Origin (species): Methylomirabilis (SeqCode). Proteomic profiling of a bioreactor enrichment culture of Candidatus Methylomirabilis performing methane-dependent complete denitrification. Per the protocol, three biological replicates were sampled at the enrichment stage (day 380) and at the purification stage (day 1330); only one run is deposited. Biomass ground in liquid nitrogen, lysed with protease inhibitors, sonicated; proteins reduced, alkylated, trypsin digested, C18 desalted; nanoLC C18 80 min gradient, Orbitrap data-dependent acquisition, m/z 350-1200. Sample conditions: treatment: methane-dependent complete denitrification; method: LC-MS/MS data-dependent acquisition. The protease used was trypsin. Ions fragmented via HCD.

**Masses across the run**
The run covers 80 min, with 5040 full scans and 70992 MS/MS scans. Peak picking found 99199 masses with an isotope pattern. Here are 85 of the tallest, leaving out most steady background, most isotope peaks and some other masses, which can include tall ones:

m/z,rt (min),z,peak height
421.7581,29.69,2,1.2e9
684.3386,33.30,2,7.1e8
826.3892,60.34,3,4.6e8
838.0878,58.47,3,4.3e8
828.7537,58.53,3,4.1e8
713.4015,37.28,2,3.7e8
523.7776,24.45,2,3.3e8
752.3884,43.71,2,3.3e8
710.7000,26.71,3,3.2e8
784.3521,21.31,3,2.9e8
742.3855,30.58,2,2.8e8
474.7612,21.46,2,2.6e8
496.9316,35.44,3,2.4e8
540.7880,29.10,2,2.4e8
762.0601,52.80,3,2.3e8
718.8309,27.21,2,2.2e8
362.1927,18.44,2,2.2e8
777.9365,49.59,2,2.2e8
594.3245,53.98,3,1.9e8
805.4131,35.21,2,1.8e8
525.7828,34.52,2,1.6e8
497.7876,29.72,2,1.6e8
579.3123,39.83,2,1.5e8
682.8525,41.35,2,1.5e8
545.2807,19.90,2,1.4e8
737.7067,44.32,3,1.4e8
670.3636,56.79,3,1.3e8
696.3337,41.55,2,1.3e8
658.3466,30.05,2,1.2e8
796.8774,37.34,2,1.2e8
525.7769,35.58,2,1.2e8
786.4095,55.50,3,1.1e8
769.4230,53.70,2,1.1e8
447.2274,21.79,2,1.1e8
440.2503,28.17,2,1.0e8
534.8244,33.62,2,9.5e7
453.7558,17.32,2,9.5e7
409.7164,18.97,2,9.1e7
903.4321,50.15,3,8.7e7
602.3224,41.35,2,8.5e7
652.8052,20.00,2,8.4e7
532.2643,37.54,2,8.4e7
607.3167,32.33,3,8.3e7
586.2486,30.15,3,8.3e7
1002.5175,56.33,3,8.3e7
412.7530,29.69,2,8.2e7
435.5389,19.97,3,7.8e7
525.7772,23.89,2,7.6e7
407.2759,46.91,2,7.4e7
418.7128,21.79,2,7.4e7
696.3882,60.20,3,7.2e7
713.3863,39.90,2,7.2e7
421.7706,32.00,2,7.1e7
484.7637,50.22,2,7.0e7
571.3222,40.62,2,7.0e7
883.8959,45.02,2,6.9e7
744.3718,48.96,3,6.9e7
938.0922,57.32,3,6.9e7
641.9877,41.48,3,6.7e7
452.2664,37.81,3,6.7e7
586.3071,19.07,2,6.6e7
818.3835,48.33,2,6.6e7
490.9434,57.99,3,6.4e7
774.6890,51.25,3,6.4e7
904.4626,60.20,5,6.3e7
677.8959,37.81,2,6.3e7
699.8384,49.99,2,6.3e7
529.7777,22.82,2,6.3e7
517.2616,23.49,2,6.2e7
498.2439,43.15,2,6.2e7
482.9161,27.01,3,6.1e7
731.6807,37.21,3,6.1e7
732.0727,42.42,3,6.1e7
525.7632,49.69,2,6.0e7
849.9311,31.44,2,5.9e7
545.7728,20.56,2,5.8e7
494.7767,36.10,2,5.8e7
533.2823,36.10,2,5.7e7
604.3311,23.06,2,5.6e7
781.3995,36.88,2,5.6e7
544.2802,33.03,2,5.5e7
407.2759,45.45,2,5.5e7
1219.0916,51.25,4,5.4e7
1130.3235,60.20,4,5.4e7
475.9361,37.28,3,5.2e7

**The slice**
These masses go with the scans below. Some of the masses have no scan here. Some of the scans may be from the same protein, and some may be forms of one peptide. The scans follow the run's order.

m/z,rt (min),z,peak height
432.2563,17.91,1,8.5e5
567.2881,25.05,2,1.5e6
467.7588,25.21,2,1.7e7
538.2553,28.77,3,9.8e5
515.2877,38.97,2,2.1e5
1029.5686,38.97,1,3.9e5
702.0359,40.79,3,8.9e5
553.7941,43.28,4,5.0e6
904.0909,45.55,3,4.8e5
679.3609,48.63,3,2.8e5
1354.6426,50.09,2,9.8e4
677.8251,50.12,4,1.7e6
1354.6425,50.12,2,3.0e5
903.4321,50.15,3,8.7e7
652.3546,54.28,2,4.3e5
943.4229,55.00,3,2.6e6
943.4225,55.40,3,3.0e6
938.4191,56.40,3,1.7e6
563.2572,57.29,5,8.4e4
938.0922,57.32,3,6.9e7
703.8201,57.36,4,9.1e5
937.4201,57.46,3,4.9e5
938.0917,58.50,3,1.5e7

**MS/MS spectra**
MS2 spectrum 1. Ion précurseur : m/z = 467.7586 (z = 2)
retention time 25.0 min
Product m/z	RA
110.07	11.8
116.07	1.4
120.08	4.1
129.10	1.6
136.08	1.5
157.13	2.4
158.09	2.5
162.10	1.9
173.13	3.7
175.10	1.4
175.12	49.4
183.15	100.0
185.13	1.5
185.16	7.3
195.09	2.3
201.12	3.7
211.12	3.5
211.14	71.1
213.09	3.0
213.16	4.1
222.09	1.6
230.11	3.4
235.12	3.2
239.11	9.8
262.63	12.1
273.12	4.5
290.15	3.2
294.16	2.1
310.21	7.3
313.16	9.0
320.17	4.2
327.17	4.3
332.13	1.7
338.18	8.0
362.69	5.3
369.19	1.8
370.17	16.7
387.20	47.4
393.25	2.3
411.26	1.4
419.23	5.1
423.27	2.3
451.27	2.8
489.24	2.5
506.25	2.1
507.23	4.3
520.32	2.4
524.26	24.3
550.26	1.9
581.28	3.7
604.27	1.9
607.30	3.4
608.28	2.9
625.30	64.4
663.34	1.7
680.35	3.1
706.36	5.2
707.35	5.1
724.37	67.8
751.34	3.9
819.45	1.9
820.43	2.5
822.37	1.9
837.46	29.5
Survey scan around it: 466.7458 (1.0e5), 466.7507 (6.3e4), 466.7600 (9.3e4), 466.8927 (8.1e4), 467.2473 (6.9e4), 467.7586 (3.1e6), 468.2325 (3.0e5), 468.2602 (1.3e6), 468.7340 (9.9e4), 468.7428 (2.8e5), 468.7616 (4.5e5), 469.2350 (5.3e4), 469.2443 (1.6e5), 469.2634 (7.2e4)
What each peak is: 183.15 -> a2, 211.14 -> b2, 724.37 -> y6, 625.30 -> y5, 175.12 -> y1, 387.20 -> y3, 837.46 -> y7, 524.26 -> y4, 370.17 -> y3-NH3, 262.63 -> y4(2+), 110.07 -> immonium H, 239.11 -> int. TH, 313.16 -> y5(2+), 338.18 -> int. VTH, 310.21 -> b3, 185.16 -> int. LV-CO, 362.69 -> y6(2+), 706.36 -> y6-H2O, 419.23 -> y7(2+), 707.35 -> y6-NH3, 273.12 -> y2-NH3, 507.23 -> y4-NH3, 320.17 -> int. VTH-H2O, 213.16 -> int. LV, 173.13 -> int. VT-CO, 201.12 -> int. VT, 211.12 -> int. TH-CO, 607.30 -> y5-H2O, 290.15 -> y2, 235.12 -> int. HP, 213.09 -> int. PD, 608.28 -> y5-NH3, 451.27 -> int. LVTH, 820.43 -> y7-NH3, 158.09 -> y1-NH3, 393.25 -> b4-H2O, 506.25 -> y4-H2O, 819.45 -> y7-H2O, 369.19 -> y3-H2O, 411.26 -> b4
Top hit: PLVTHPDR [very strong]

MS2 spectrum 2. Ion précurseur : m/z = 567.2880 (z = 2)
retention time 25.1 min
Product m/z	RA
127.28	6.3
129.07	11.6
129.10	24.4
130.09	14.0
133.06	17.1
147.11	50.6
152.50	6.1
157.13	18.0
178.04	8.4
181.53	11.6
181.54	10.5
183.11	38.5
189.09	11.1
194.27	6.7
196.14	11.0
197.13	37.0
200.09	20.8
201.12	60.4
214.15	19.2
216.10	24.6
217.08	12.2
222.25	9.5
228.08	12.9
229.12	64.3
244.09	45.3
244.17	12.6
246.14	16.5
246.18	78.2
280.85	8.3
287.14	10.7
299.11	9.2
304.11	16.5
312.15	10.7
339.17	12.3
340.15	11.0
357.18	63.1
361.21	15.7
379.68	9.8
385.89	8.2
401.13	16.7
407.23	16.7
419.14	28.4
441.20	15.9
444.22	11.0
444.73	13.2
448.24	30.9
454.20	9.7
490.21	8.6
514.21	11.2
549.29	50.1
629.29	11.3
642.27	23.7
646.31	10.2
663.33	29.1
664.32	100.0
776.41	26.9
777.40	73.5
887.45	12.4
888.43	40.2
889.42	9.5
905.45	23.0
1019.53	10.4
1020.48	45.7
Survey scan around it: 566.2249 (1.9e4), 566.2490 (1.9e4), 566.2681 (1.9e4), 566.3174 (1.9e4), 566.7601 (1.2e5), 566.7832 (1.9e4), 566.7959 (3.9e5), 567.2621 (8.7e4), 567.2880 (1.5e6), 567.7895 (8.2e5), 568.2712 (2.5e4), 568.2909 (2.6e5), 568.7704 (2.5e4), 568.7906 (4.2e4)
What each peak is: 664.32 -> y6, 246.18 -> y2, 777.40 -> y7, 229.12 -> b2, 357.18 -> b3, 201.12 -> a2, 147.11 -> y1, 549.29 -> y5, 1020.48 -> y9, 244.09 -> int. DQ, 888.43 -> y8-NH3, 448.24 -> y4, 419.14 -> int. DTSN[+0.9840], 216.10 -> int. DQ-CO, 129.10 -> y1-H2O, 905.45 -> y8, 304.11 -> int. DTS, 361.21 -> y3, 130.09 -> y1-NH3, 887.45 -> y8-H2O, 339.17 -> b3-H2O, 217.08 -> int. DT, 189.09 -> int. TS, 340.15 -> b3-NH3, 444.22 -> y8-H2O(2+), 646.31 -> y6-H2O
Top hit: LDQIDTSN[+0.9840]VK [very strong]

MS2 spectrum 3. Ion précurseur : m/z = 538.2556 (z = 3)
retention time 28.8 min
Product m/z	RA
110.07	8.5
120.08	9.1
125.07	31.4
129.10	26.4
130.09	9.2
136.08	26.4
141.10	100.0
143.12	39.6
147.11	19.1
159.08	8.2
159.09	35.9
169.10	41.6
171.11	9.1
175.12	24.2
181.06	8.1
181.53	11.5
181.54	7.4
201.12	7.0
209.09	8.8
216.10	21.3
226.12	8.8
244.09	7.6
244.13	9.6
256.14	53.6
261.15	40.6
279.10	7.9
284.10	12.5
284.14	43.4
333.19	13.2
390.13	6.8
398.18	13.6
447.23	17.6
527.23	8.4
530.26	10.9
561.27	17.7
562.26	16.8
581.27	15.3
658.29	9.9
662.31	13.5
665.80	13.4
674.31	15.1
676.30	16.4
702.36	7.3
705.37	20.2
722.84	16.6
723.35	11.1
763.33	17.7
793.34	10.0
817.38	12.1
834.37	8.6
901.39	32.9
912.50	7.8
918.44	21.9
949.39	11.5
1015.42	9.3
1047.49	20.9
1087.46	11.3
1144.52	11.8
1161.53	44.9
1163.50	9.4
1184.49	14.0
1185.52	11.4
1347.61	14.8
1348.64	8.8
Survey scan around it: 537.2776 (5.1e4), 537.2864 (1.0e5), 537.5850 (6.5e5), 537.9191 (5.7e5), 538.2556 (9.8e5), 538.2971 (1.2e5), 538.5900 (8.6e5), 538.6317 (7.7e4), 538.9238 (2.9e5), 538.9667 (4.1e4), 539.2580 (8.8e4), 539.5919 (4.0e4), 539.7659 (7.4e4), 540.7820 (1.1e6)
What each peak is: 141.10 -> a2, 1161.53 -> y10, 169.10 -> b2, 261.15 -> y2, 159.09 -> immonium W, 129.10 -> y1-H2O, 918.44 -> y8, 1047.49 -> y9, 147.11 -> y1, 722.84 -> y12(2+), 581.27 -> y10(2+), 674.31 -> y11(2+), 1347.61 -> y11, 398.18 -> int. PWN, 665.80 -> y11-NH3(2+), 817.38 -> y7, 530.26 -> y5, 244.13 -> y2-NH3, 130.09 -> y1-NH3, 527.23 -> int. PWNE
Top hit: PAPWNETMRPGDNK [very strong]

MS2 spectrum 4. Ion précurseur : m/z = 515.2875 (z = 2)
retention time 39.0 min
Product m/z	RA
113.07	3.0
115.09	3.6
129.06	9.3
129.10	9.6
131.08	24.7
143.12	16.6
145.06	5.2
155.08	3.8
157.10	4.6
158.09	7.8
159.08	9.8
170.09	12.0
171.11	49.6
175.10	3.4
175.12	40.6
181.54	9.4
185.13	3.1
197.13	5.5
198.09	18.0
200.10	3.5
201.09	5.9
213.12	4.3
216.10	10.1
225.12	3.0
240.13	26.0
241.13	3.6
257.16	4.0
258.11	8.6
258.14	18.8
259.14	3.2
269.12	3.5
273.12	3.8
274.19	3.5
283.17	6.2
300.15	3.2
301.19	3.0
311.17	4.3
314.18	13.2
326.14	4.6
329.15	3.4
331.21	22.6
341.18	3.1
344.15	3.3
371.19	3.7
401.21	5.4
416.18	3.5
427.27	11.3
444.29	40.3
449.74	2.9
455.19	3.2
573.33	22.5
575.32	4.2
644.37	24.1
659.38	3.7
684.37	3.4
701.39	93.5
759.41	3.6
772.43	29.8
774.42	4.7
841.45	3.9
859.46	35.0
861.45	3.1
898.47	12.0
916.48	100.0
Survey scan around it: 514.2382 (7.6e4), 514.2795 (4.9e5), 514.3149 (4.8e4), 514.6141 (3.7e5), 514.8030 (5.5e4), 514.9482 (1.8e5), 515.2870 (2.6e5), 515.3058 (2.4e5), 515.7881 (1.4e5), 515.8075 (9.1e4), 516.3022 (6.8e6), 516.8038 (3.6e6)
What each peak is: 916.48 -> y10, 701.39 -> y7, 171.11 -> b2, 175.12 -> y1, 444.29 -> y4, 859.46 -> y9, 772.43 -> y8, 240.13 -> b3-H2O, 131.08 -> int. SA-CO, 644.37 -> y6, 331.21 -> y3, 573.33 -> y5, 258.14 -> b3, 198.09 -> int. GSA-H2O, 143.12 -> a2, 314.18 -> y3-NH3, 898.47 -> y10-H2O, 427.27 -> y4-NH3, 216.10 -> int. GSA, 159.08 -> int. SA, 129.10 -> int. GV-CO, 129.06 -> int. AG, 258.11 -> int. GAE, 158.09 -> y1-NH3, 201.09 -> int. AE, 145.06 -> int. GS, 157.10 -> int. GV, 311.17 -> b4-H2O, 257.16 -> y2-NH3, 841.45 -> y9-H2O, 273.12 -> int. GSAG, 371.19 -> int. GAEL, 274.19 -> y2, 200.10 -> int. AGA, 329.15 -> int. AGAE, 300.15 -> int. ELG, 449.74 -> y10-H2O(2+)
Top hit: IGSAGAELGVR [very strong]

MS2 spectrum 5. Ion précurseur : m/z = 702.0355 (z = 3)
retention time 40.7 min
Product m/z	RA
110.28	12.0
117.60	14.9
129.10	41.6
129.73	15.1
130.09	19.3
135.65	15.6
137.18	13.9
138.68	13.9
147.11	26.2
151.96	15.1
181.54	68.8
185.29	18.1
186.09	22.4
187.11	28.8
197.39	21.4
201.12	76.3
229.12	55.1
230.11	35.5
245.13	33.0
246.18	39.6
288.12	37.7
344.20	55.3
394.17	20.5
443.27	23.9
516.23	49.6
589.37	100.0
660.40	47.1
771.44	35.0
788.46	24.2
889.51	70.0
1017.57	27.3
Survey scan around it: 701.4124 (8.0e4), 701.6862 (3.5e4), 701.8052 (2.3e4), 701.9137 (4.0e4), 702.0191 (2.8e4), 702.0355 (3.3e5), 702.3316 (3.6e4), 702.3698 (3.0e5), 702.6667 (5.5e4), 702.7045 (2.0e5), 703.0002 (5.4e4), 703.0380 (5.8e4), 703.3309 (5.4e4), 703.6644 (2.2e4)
What each peak is: 589.37 -> y5, 201.12 -> a2, 889.51 -> y8, 344.20 -> int. PFV, 229.12 -> b2, 516.23 -> b5, 660.40 -> y6, 129.10 -> y1-H2O, 246.18 -> y2, 288.12 -> int. TAD, 230.11 -> int. QT, 771.44 -> y7-NH3, 245.13 -> int. PF, 187.11 -> int. VS, 1017.57 -> y9, 147.11 -> y1, 788.46 -> y7, 443.27 -> int. PFVV, 186.09 -> int. GQ, 130.09 -> y1-NH3
Top hit: VETADVSVGQTQTQAPFVVK [strong]

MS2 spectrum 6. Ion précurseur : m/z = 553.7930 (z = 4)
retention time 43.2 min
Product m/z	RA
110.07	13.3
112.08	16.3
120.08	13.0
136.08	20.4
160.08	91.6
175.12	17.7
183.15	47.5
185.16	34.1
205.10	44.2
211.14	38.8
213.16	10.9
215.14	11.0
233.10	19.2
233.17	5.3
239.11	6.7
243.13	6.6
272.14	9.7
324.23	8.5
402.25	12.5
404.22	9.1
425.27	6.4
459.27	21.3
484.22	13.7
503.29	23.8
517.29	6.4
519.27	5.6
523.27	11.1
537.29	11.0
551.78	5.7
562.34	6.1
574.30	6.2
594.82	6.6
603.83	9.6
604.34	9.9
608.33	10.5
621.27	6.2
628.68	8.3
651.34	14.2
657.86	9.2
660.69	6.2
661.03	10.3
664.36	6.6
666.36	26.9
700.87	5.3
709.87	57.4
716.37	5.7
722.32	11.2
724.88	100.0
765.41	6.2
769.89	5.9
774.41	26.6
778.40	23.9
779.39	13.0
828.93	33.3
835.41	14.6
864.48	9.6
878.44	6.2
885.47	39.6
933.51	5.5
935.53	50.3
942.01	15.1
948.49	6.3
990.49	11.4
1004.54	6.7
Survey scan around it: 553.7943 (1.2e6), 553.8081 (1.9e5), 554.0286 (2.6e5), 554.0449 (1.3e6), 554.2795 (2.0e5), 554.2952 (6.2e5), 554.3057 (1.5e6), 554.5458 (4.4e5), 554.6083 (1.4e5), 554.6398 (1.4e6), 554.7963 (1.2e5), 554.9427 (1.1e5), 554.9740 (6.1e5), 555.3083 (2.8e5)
What each peak is: 205.10 -> a2, 885.47 -> y15(2+), 666.36 -> y5, 503.29 -> y4, 136.08 -> immonium Y, 233.10 -> b2, 175.12 -> y1, 942.01 -> y16(2+), 484.22 -> int. PDRN[+0.9840], 110.07 -> immonium H, 402.25 -> y3, 661.03 -> y17(3+) isotope, 272.14 -> y2-NH3, 660.69 -> y17(3+), 933.51 -> y16-NH3(2+)
Top hit: MTPLVTHPDRN[+0.9840]GIIYTLNR [moderate]

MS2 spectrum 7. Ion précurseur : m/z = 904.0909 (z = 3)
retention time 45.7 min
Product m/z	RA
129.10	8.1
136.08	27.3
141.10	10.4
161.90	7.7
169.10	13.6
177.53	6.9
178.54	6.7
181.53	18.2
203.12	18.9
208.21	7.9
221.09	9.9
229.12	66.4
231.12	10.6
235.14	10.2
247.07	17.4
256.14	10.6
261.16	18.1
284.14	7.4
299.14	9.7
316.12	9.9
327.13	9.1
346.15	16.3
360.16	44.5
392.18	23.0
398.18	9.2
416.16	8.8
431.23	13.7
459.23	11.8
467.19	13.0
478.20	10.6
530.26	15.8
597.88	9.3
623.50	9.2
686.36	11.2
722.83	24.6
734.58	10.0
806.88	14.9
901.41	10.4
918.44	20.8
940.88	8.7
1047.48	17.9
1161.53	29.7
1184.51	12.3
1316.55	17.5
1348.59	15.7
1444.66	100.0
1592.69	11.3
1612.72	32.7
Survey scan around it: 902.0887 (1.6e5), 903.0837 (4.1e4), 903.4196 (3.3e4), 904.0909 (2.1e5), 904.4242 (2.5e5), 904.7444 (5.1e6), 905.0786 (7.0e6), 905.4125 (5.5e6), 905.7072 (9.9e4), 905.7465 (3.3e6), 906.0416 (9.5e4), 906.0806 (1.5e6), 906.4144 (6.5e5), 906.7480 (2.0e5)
What each peak is: 1444.66 -> y12, 229.12 -> b2, 1161.53 -> y10, 136.08 -> immonium Y, 722.83 -> y12(2+), 918.44 -> y8, 261.16 -> y2, 1047.48 -> y9, 530.26 -> y5, 806.88 -> y14(2+), 169.10 -> int. PA, 686.36 -> y6, 256.14 -> int. PW-CO, 141.10 -> int. PA-CO, 901.41 -> y8-NH3, 221.09 -> int. YG, 299.14 -> int. YY-CO, 398.18 -> int. PWN, 327.13 -> int. YY, 129.10 -> y1-H2O, 284.14 -> int. PW
Top hit: LDLIYYGSGN[+0.9840]PAPWNETMRPGDNK via the M+1 peak [strong]

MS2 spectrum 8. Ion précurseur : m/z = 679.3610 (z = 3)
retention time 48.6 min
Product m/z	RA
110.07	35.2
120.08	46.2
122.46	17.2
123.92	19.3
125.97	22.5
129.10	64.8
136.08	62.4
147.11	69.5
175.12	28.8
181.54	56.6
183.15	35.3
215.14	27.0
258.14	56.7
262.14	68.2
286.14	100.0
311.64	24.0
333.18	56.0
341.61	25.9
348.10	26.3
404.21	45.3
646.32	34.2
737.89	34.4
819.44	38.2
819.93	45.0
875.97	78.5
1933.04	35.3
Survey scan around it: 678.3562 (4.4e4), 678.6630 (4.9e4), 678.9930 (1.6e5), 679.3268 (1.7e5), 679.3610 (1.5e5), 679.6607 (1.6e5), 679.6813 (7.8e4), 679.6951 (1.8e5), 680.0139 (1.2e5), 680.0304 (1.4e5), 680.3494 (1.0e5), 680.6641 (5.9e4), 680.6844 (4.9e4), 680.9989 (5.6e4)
What each peak is: 286.14 -> b3, 875.97 -> y16(2+), 147.11 -> y1, 262.14 -> y2, 129.10 -> y1-H2O, 136.08 -> immonium Y, 258.14 -> a3, 333.18 -> y3, 404.21 -> y4, 737.89 -> y14(2+), 215.14 -> int. TL
Top hit: N[+0.9840]GIIYTLNRETGSLVAADK [strong]

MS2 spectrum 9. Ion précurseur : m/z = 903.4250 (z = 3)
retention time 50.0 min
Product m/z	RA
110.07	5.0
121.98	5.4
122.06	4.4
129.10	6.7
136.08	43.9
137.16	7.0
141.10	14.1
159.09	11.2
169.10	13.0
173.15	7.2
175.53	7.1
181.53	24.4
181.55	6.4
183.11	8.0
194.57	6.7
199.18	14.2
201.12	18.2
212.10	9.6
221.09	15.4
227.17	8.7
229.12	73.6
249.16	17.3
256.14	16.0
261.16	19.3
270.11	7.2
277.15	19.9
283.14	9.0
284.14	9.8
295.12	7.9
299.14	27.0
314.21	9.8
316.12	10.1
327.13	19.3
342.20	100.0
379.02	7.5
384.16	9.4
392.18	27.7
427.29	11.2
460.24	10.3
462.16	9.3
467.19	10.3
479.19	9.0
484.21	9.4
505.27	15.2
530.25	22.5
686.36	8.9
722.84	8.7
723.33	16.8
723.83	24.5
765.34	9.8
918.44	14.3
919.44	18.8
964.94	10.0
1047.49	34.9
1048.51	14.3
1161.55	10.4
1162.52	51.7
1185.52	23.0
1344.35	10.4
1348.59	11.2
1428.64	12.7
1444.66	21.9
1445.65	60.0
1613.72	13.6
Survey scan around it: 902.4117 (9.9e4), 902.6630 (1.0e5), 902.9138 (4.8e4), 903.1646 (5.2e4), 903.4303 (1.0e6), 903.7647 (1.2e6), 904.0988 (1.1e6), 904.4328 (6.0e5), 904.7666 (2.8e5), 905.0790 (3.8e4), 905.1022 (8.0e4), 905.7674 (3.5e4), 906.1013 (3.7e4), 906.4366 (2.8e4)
Compared with scan 3, this peptide measures about 1095.51 Da heavier. Recurring here: that scan's y2, y5, y8, y9 and y12(2+).
What each peak is: 342.20 -> b3, 229.12 -> b2, 136.08 -> immonium Y, 1047.49 -> y9, 530.25 -> y5, 1444.66 -> y12, 261.16 -> y2, 201.12 -> a2, 918.44 -> y8, 159.09 -> immonium W, 316.12 -> int. GSGN, 314.21 -> a3, 384.16 -> int. YYG, 283.14 -> int. NPA, 686.36 -> y6, 722.84 -> y12(2+), 270.11 -> int. PGD, 129.10 -> y1-H2O
Top hit: LDLIYYGSGNPAPWNETMRPGDNK [strong]

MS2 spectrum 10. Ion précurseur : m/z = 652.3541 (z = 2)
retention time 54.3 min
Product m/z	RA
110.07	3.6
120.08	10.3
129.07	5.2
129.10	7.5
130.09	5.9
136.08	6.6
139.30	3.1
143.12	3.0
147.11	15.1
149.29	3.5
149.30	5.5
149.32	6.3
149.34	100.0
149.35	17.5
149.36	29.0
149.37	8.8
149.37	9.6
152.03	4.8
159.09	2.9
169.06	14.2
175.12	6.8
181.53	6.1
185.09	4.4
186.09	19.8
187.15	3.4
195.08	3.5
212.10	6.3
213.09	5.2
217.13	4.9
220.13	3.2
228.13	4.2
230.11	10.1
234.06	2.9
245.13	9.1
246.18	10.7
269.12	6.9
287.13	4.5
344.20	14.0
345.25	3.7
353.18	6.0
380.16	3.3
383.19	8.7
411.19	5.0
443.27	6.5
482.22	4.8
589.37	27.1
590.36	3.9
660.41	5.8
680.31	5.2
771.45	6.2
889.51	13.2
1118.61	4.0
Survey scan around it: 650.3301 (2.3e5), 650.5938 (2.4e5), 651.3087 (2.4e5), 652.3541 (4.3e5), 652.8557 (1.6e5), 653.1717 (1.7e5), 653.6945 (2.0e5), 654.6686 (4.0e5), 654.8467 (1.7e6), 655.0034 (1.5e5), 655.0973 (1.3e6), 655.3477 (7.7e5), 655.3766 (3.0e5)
Relative to scan 5, the neutral mass is about 800.39 Da lighter. Recurring here: that scan's y1, y2, y5, y6 and y8.
What each peak is: 589.37 -> y5, 186.09 -> b2, 147.11 -> y1, 169.06 -> b2-NH3, 344.20 -> int. PFV, 889.51 -> y8, 246.18 -> y2, 120.08 -> immonium F, 129.10 -> y1-H2O, 269.12 -> b3-H2O, 443.27 -> int. PFVV, 771.45 -> y7-NH3, 130.09 -> y1-NH3, 660.41 -> y6, 287.13 -> b3, 1118.61 -> y10, 345.25 -> y3
Top hit: GQTQTQAPFVVK [very strong]

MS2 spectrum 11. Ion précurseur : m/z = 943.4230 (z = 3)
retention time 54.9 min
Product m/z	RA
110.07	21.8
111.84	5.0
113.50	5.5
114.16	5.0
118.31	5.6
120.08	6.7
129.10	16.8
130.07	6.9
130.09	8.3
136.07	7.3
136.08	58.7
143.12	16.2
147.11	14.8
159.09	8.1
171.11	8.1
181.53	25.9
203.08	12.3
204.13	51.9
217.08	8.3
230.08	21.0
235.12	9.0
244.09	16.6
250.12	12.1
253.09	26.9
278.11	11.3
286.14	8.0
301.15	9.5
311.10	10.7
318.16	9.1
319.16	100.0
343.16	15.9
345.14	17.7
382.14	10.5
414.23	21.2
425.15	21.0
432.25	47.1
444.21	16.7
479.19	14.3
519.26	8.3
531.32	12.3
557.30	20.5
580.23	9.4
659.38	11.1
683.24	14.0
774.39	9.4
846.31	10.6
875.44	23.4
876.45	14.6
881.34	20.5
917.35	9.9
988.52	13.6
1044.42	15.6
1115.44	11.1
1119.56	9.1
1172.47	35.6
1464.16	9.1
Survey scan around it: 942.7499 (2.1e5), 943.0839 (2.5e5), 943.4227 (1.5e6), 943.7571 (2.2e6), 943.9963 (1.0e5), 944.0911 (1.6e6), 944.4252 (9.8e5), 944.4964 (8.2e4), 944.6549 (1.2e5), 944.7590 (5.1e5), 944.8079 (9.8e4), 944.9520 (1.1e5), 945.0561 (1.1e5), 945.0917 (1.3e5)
What each peak is: 319.16 -> y3, 136.08 -> immonium Y, 204.13 -> y2, 432.25 -> y4, 1172.47 -> b10, 253.09 -> int. HD, 875.44 -> y8, 110.07 -> immonium H, 414.23 -> y4-H2O, 425.15 -> int. NYM[+15.9949], 881.34 -> b7, 345.14 -> int. TDQ, 129.10 -> y1-H2O, 444.21 -> int. TDQV, 244.09 -> int. DQ, 343.16 -> int. DQV, 1044.42 -> b8, 147.11 -> y1, 479.19 -> int. PHDE, 988.52 -> y9, 531.32 -> y5, 250.12 -> int. NY-CO, 278.11 -> int. NY, 1115.44 -> b9, 659.38 -> y6, 311.10 -> int. YM[+15.9949], 382.14 -> int. HDE, 301.15 -> y3-H2O, 580.23 -> b5, 774.39 -> y7, 1119.56 -> y10, 318.16 -> b3-H2O, 235.12 -> int. PH, 130.09 -> y1-NH3, 217.08 -> int. TD, 171.11 -> a2, 159.09 -> immonium W, 286.14 -> int. IN[+0.9840]G
Top hit: TPHDEWDYAGINYM[+15.9949]MLTDQVIN[+0.9840]GK [strong] or TPHDEWDYAGINYMM[+15.9949]LTDQVIN[+0.9840]GK [very weak]
These differ only in where the modification sits.

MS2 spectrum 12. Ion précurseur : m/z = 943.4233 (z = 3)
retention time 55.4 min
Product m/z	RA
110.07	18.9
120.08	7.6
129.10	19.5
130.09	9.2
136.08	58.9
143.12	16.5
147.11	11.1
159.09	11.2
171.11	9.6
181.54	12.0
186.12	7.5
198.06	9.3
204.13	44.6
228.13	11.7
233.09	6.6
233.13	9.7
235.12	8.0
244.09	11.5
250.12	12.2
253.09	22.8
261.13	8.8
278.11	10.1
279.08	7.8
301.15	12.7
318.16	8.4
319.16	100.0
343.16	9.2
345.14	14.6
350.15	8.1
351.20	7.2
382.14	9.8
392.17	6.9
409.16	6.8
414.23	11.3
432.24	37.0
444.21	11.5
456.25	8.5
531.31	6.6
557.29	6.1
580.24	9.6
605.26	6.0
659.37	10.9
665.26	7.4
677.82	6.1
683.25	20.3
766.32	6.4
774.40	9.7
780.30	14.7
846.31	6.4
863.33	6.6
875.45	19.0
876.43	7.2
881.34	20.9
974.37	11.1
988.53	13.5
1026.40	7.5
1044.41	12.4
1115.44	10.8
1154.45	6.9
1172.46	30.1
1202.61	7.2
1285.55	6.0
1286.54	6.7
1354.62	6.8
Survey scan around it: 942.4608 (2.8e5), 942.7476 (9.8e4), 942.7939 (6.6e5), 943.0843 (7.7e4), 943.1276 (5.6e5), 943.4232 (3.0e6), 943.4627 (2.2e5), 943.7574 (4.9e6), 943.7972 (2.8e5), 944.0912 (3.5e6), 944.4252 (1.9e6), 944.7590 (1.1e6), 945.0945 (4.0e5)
What each peak is: 319.16 -> y3, 136.08 -> immonium Y, 204.13 -> y2, 432.24 -> y4, 1172.46 -> b10, 253.09 -> int. HD, 881.34 -> b7, 129.10 -> y1-H2O, 875.45 -> y8, 110.07 -> immonium H, 780.30 -> int. PHDEWD, 345.14 -> int. TDQ, 988.53 -> y9, 301.15 -> y3-H2O, 1044.41 -> b8, 250.12 -> int. NY-CO, 228.13 -> int. IN, 244.09 -> int. DQ, 444.21 -> int. TDQV, 414.23 -> y4-H2O, 159.09 -> immonium W, 147.11 -> y1, 659.37 -> y6, 1115.44 -> b9, 278.11 -> int. NY, 382.14 -> int. HDE, 774.40 -> y7, 233.13 -> int. M[+15.9949]L-CO, 171.11 -> a2, 580.24 -> b5, 130.09 -> y1-NH3, 343.16 -> int. DQV, 261.13 -> int. M[+15.9949]L, 318.16 -> b3-H2O, 350.15 -> int. PHD, 235.12 -> int. PH, 279.08 -> int. MM[+15.9949], 1026.40 -> b8-H2O, 186.12 -> y2-H2O, 1202.61 -> y11-CH4SO, 1154.45 -> b10-H2O, 409.16 -> int. NYM, 1286.54 -> b11 isotope, 531.31 -> y5, 863.33 -> b7-H2O, 766.32 -> b6, 1285.55 -> b11
Top hit: TPHDEWDYAGINYMM[+15.9949]LTDQVIN[+0.9840]GK [weak] or TPHDEWDYAGINYM[+15.9949]MLTDQVIN[+0.9840]GK [weak]
These differ only in where the modification sits.

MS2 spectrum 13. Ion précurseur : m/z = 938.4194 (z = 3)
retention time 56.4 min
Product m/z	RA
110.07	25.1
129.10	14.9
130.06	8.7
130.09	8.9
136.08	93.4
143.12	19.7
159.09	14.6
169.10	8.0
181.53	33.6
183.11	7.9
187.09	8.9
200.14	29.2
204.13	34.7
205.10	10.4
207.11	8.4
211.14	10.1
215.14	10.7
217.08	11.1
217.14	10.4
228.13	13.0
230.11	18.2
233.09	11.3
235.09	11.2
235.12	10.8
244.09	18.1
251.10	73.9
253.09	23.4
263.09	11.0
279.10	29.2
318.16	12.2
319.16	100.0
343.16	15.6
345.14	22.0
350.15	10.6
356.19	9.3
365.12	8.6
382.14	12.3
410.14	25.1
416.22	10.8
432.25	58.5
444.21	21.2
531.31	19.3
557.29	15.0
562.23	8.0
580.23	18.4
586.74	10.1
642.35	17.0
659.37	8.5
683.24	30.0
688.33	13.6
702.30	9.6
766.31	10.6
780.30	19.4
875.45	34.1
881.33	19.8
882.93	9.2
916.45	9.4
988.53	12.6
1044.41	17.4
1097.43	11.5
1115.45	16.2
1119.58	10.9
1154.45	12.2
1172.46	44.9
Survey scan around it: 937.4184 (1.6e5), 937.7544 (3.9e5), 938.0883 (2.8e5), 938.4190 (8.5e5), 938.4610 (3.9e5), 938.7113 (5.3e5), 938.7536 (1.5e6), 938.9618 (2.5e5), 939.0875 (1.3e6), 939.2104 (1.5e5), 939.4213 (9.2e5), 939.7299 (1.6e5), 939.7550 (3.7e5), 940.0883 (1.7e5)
Relative to scan 11, the neutral mass is about 15.01 Da lighter. The peaks in common include scan 11's y2, y3, y4, y5, y6, y8, y9 and y10.
What each peak is: 319.16 -> y3, 136.08 -> immonium Y, 251.10 -> int. DY-CO, 432.25 -> y4, 1172.46 -> b10, 204.13 -> y2, 875.45 -> y8, 279.10 -> int. DY, 200.14 -> int. QV-CO, 410.14 -> int. N[+0.9840]YM, 110.07 -> immonium H, 253.09 -> int. HD, 345.14 -> int. TDQ, 881.33 -> b7, 780.30 -> int. PHDEWD, 531.31 -> y5, 580.23 -> b5, 244.09 -> int. DQ, 1044.41 -> b8, 642.35 -> y6-NH3, 1115.45 -> b9, 343.16 -> int. DQV, 129.10 -> y1-H2O, 159.09 -> immonium W, 228.13 -> int. QV, 988.53 -> y9, 382.14 -> int. HDE, 1154.45 -> b10-H2O, 318.16 -> b3-H2O, 1097.43 -> b9-H2O, 235.09 -> int. MM-CO, 217.08 -> int. TD, 263.09 -> int. MM, 1119.58 -> y10, 235.12 -> int. PH, 215.14 -> int. LT, 766.31 -> b6, 350.15 -> int. PHD, 586.74 -> b10(2+), 130.09 -> y1-NH3, 659.37 -> y6, 562.23 -> b5-H2O
Top hit: TPHDEWDYAGIN[+0.9840]YMMLTDQVIN[+0.9840]GK [strong]

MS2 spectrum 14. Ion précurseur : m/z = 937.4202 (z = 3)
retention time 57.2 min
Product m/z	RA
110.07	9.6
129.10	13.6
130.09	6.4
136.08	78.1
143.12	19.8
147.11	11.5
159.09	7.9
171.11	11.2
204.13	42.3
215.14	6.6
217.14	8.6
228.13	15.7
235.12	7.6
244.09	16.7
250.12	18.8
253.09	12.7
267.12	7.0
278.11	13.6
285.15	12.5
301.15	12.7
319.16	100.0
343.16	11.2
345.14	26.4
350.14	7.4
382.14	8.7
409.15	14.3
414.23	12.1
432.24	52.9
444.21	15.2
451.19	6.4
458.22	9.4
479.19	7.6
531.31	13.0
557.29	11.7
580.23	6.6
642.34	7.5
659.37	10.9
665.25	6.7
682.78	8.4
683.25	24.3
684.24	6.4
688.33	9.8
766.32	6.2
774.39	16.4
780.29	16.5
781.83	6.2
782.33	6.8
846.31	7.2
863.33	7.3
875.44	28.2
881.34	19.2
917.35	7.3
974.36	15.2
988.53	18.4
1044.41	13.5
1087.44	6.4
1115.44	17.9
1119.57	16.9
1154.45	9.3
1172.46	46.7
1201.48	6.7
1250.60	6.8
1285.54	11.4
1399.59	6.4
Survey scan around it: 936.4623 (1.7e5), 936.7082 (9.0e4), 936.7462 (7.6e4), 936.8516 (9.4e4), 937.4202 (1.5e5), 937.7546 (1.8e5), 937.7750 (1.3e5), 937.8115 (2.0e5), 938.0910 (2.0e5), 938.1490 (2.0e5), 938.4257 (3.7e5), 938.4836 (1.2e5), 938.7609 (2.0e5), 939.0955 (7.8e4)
What each peak is: 136.08 -> immonium Y, 1172.46 -> b10, 204.13 -> y2, 345.14 -> int. TDQ, 881.34 -> b7, 1115.44 -> b9, 780.29 -> int. PHDEWD, 444.21 -> int. TDQV, 409.15 -> int. NYM, 129.10 -> y1-H2O, 1044.41 -> b8, 301.15 -> y3, 285.15 -> int. GIN, 414.23 -> y4, 147.11 -> y1, 1285.54 -> b11, 171.11 -> a2, 343.16 -> int. DQV, 110.07 -> immonium H, 458.22 -> int. LTDQ, 1154.45 -> b10-H2O, 382.14 -> int. HDE, 159.09 -> immonium W, 479.19 -> int. PHDE, 350.14 -> int. PHD, 863.33 -> b7-H2O, 782.33 -> b13(2+) isotope, 580.23 -> b5, 451.19 -> b4, 130.09 -> y1-NH3, 1399.59 -> b12, 1087.44 -> a9, 781.83 -> b13(2+), 766.32 -> b6
Top hit: TPHDEWDYAGINYMM[+15.9949]LTDQVIN[-17.0265]GK [weak] or TPHDEWDYAGINYM[+15.9949]MLTDQVIN[-17.0265]GK [very weak]
These differ only in where the modification sits.

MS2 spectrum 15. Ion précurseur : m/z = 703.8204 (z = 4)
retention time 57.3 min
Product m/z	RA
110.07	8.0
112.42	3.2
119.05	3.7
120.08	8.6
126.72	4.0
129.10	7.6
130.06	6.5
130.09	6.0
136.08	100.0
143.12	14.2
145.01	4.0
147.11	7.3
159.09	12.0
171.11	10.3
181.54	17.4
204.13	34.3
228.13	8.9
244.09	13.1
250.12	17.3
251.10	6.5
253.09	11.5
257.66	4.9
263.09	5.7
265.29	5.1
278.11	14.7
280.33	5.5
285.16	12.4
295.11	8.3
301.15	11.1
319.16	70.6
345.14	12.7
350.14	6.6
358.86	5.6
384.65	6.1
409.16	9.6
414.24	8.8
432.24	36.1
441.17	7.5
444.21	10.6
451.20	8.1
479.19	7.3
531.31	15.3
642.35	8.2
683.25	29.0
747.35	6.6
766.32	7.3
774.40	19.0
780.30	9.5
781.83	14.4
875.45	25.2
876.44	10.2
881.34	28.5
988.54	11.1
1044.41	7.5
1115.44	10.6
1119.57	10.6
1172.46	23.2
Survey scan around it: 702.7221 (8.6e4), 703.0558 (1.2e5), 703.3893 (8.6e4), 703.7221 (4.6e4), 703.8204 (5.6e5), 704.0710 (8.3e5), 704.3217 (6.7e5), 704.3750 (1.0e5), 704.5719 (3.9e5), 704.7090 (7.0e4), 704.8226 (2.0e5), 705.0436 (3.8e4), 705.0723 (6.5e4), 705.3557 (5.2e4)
Compared with scan 13, the neutral mass is about 0.98 Da lighter. Shared peaks include that scan's b10, y2, y3, y4, y5, y8, y9 and y10.
What each peak is: 136.08 -> immonium Y, 319.16 -> y3, 432.24 -> y4, 204.13 -> y2, 881.34 -> b7, 875.45 -> y8, 1172.46 -> b10, 774.40 -> y7, 250.12 -> int. NY-CO, 531.31 -> y5, 278.11 -> int. NY, 781.83 -> b13(2+), 244.09 -> int. DQ, 345.14 -> int. TDQ, 285.16 -> int. GIN, 159.09 -> immonium W, 253.09 -> int. HD, 988.54 -> y9, 301.15 -> y3-H2O, 444.21 -> int. TDQV, 1119.57 -> y10, 1115.44 -> b9, 171.11 -> a2, 409.16 -> int. NYM, 780.30 -> int. PHDEWD, 228.13 -> int. IN, 295.11 -> int. YM, 642.35 -> y6-NH3, 451.20 -> b4, 110.07 -> immonium H, 129.10 -> y1-H2O, 441.17 -> b7(2+), 1044.41 -> b8, 479.19 -> int. PHDE, 147.11 -> y1, 766.32 -> b6, 350.14 -> int. PHD, 130.09 -> y1-NH3, 263.09 -> int. MM
Top hit: TPHDEWDYAGINYMMLTDQVIN[+0.9840]GK [very strong]

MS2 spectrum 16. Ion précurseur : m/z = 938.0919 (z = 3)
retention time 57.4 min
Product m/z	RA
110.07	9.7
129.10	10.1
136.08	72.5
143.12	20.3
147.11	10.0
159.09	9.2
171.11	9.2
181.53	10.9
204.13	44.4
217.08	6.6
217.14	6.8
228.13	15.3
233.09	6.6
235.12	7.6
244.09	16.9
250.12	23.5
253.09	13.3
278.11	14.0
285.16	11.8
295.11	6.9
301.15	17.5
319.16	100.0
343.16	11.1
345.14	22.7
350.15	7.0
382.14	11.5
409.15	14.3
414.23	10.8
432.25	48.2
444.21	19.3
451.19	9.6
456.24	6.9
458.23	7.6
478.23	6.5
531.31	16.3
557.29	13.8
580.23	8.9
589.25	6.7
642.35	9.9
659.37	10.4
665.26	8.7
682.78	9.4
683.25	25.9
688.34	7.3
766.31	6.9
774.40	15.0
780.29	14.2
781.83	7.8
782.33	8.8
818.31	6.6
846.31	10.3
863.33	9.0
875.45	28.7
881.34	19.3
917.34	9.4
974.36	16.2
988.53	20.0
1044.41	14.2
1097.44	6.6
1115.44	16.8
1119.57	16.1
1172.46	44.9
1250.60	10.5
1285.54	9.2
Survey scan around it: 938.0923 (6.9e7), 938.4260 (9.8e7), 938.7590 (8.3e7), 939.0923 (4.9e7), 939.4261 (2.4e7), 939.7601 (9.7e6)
Same neutral mass as scan 15, in a different charge state and at about the same time. Recurring here: that scan's y2, y3, y4, y5, y7, y8, y9 and y10.
What each peak is: 319.16 -> y3, 136.08 -> immonium Y, 432.25 -> y4, 1172.46 -> b10, 204.13 -> y2, 875.45 -> y8, 250.12 -> int. NY-CO, 345.14 -> int. TDQ, 988.53 -> y9, 444.21 -> int. TDQV, 881.34 -> b7, 301.15 -> y3-H2O, 244.09 -> int. DQ, 1115.44 -> b9, 531.31 -> y5, 1119.57 -> y10, 228.13 -> int. IN, 774.40 -> y7, 409.15 -> int. NYM, 780.29 -> int. PHDEWD, 1044.41 -> b8, 278.11 -> int. NY, 253.09 -> int. HD, 285.16 -> int. GIN, 382.14 -> int. HDE, 343.16 -> int. DQV, 414.23 -> y4-H2O, 1250.60 -> y11, 659.37 -> y6, 129.10 -> y1-H2O, 147.11 -> y1, 642.35 -> y6-NH3, 110.07 -> immonium H, 451.19 -> b4, 1285.54 -> b11, 171.11 -> a2, 159.09 -> immonium W, 863.33 -> b7-H2O, 580.23 -> b5, 781.83 -> b13(2+), 458.23 -> int. LTDQ, 235.12 -> int. PH, 350.15 -> int. PHD, 766.31 -> b6, 456.24 -> int. DQVI, 295.11 -> int. YM, 217.08 -> int. TD, 1097.44 -> b9-H2O
Top hit: TPHDEWDYAGINYMMLTDQVIN[+0.9840]GK [very strong]

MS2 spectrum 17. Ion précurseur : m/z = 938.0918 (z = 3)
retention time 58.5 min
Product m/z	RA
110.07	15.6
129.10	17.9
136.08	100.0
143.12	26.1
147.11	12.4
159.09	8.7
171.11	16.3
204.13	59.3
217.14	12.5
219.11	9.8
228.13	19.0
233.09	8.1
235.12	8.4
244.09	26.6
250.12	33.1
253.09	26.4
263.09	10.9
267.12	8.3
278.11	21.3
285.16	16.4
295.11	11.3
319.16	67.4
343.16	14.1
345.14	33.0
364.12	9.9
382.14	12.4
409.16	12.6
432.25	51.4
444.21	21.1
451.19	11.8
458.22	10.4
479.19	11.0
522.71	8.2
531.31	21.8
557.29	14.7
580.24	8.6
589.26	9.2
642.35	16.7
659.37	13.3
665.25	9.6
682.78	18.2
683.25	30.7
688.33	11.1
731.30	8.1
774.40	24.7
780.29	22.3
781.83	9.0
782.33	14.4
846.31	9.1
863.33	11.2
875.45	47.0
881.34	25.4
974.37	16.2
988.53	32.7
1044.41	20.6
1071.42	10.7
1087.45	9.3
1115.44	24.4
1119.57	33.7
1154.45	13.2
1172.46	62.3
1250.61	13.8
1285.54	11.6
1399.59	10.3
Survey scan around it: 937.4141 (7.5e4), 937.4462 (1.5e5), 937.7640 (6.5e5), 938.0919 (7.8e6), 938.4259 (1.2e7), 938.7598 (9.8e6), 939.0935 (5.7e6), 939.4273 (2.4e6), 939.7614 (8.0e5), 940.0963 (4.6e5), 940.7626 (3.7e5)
Same precursor as scan 16. Recurring here: scan 16's y4, y5, y6, y7, y8, y9, y10 and y11.
What each peak is: 136.08 -> immonium Y, 319.16 -> y3, 1172.46 -> b10, 204.13 -> y2, 432.25 -> y4, 875.45 -> y8, 1119.57 -> y10, 250.12 -> int. NY-CO, 345.14 -> int. TDQ, 988.53 -> y9, 244.09 -> int. DQ, 253.09 -> int. HD, 881.34 -> b7, 774.40 -> y7, 1115.44 -> b9, 780.29 -> int. PHDEWD, 531.31 -> y5, 278.11 -> int. NY, 444.21 -> int. TDQV, 1044.41 -> b8, 228.13 -> int. IN, 129.10 -> y1-H2O, 642.35 -> y6-NH3, 285.16 -> int. GIN, 171.11 -> a2, 110.07 -> immonium H, 343.16 -> int. DQV, 1250.61 -> y11, 659.37 -> y6, 1154.45 -> b10-H2O, 409.16 -> int. NYM, 382.14 -> int. HDE, 147.11 -> y1, 451.19 -> b4, 1285.54 -> b11, 295.11 -> int. YM, 863.33 -> b7-H2O, 479.19 -> int. PHDE, 263.09 -> int. MM, 458.22 -> int. LTDQ, 1399.59 -> b12, 364.12 -> int. HDE-H2O, 1087.45 -> a9, 781.83 -> b13(2+), 159.09 -> immonium W, 580.24 -> b5, 235.12 -> int. PH, 267.12 -> int. YM-CO, 522.71 -> b8(2+)
Top hit: TPHDEWDYAGINYMMLTDQVIN[+0.9840]GK [very strong]

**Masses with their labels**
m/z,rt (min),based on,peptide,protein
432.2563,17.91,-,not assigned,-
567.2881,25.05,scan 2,LDQIDTSN[+0.9840]VK,mxaF
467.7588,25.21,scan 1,PLVTHPDR,mxaF
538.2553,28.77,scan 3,PAPWNETMRPGDNK,mxaF
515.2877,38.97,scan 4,IGSAGAELGVR,mxaF
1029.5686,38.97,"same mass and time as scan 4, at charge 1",IGSAGAELGVR,mxaF
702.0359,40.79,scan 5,VETADVSVGQTQTQAPFVVK,mxaF
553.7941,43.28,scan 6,MTPLVTHPDRN[+0.9840]GIIYTLNR (uncertain),"mxaF, if the peptide is right"
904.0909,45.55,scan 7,LDLIYYGSGN[+0.9840]PAPWNETMRPGDNK via the M+1 peak,mxaF
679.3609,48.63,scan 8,N[+0.9840]GIIYTLNRETGSLVAADK,mxaF
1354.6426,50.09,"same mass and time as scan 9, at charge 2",LDLIYYGSGNPAPWNETMRPGDNK,mxaF
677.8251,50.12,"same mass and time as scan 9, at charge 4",LDLIYYGSGNPAPWNETMRPGDNK,mxaF
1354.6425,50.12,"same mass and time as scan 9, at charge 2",LDLIYYGSGNPAPWNETMRPGDNK,mxaF
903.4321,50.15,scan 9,LDLIYYGSGNPAPWNETMRPGDNK,mxaF
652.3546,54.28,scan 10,GQTQTQAPFVVK,mxaF
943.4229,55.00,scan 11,TPHDEWDYAGINYM[+15.9949]MLTDQVIN[+0.9840]GK (site uncertain),mxaF
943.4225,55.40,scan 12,TPHDEWDYAGINYMM[+15.9949]LTDQVIN[+0.9840]GK (site uncertain),mxaF
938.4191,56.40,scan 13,TPHDEWDYAGIN[+0.9840]YMMLTDQVIN[+0.9840]GK,mxaF
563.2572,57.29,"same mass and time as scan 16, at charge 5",TPHDEWDYAGINYMMLTDQVIN[+0.9840]GK,mxaF
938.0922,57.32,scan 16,TPHDEWDYAGINYMMLTDQVIN[+0.9840]GK,mxaF
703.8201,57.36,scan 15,TPHDEWDYAGINYMMLTDQVIN[+0.9840]GK,mxaF
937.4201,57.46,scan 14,TPHDEWDYAGINYMM[+15.9949]LTDQVIN[-17.0265]GK (only a guess),"mxaF, if the peptide is right"
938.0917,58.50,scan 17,TPHDEWDYAGINYMMLTDQVIN[+0.9840]GK,mxaF

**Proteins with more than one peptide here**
- Scans 1, 2, 3, 4, 5, 7, 8, 9, 10, 11, 12, 13, 15, 16 and 17: 9 peptides of Methanol dehydrogenase large subunit (MxaF1) (mxaF, D5MI78, Methylomirabilis oxygeniifera). These scans cover residues 59-68, 171-190, 195-205, 276-299, 321-344 and 347-373 of its 601 residues. Scans 6 and 14 may belong here too.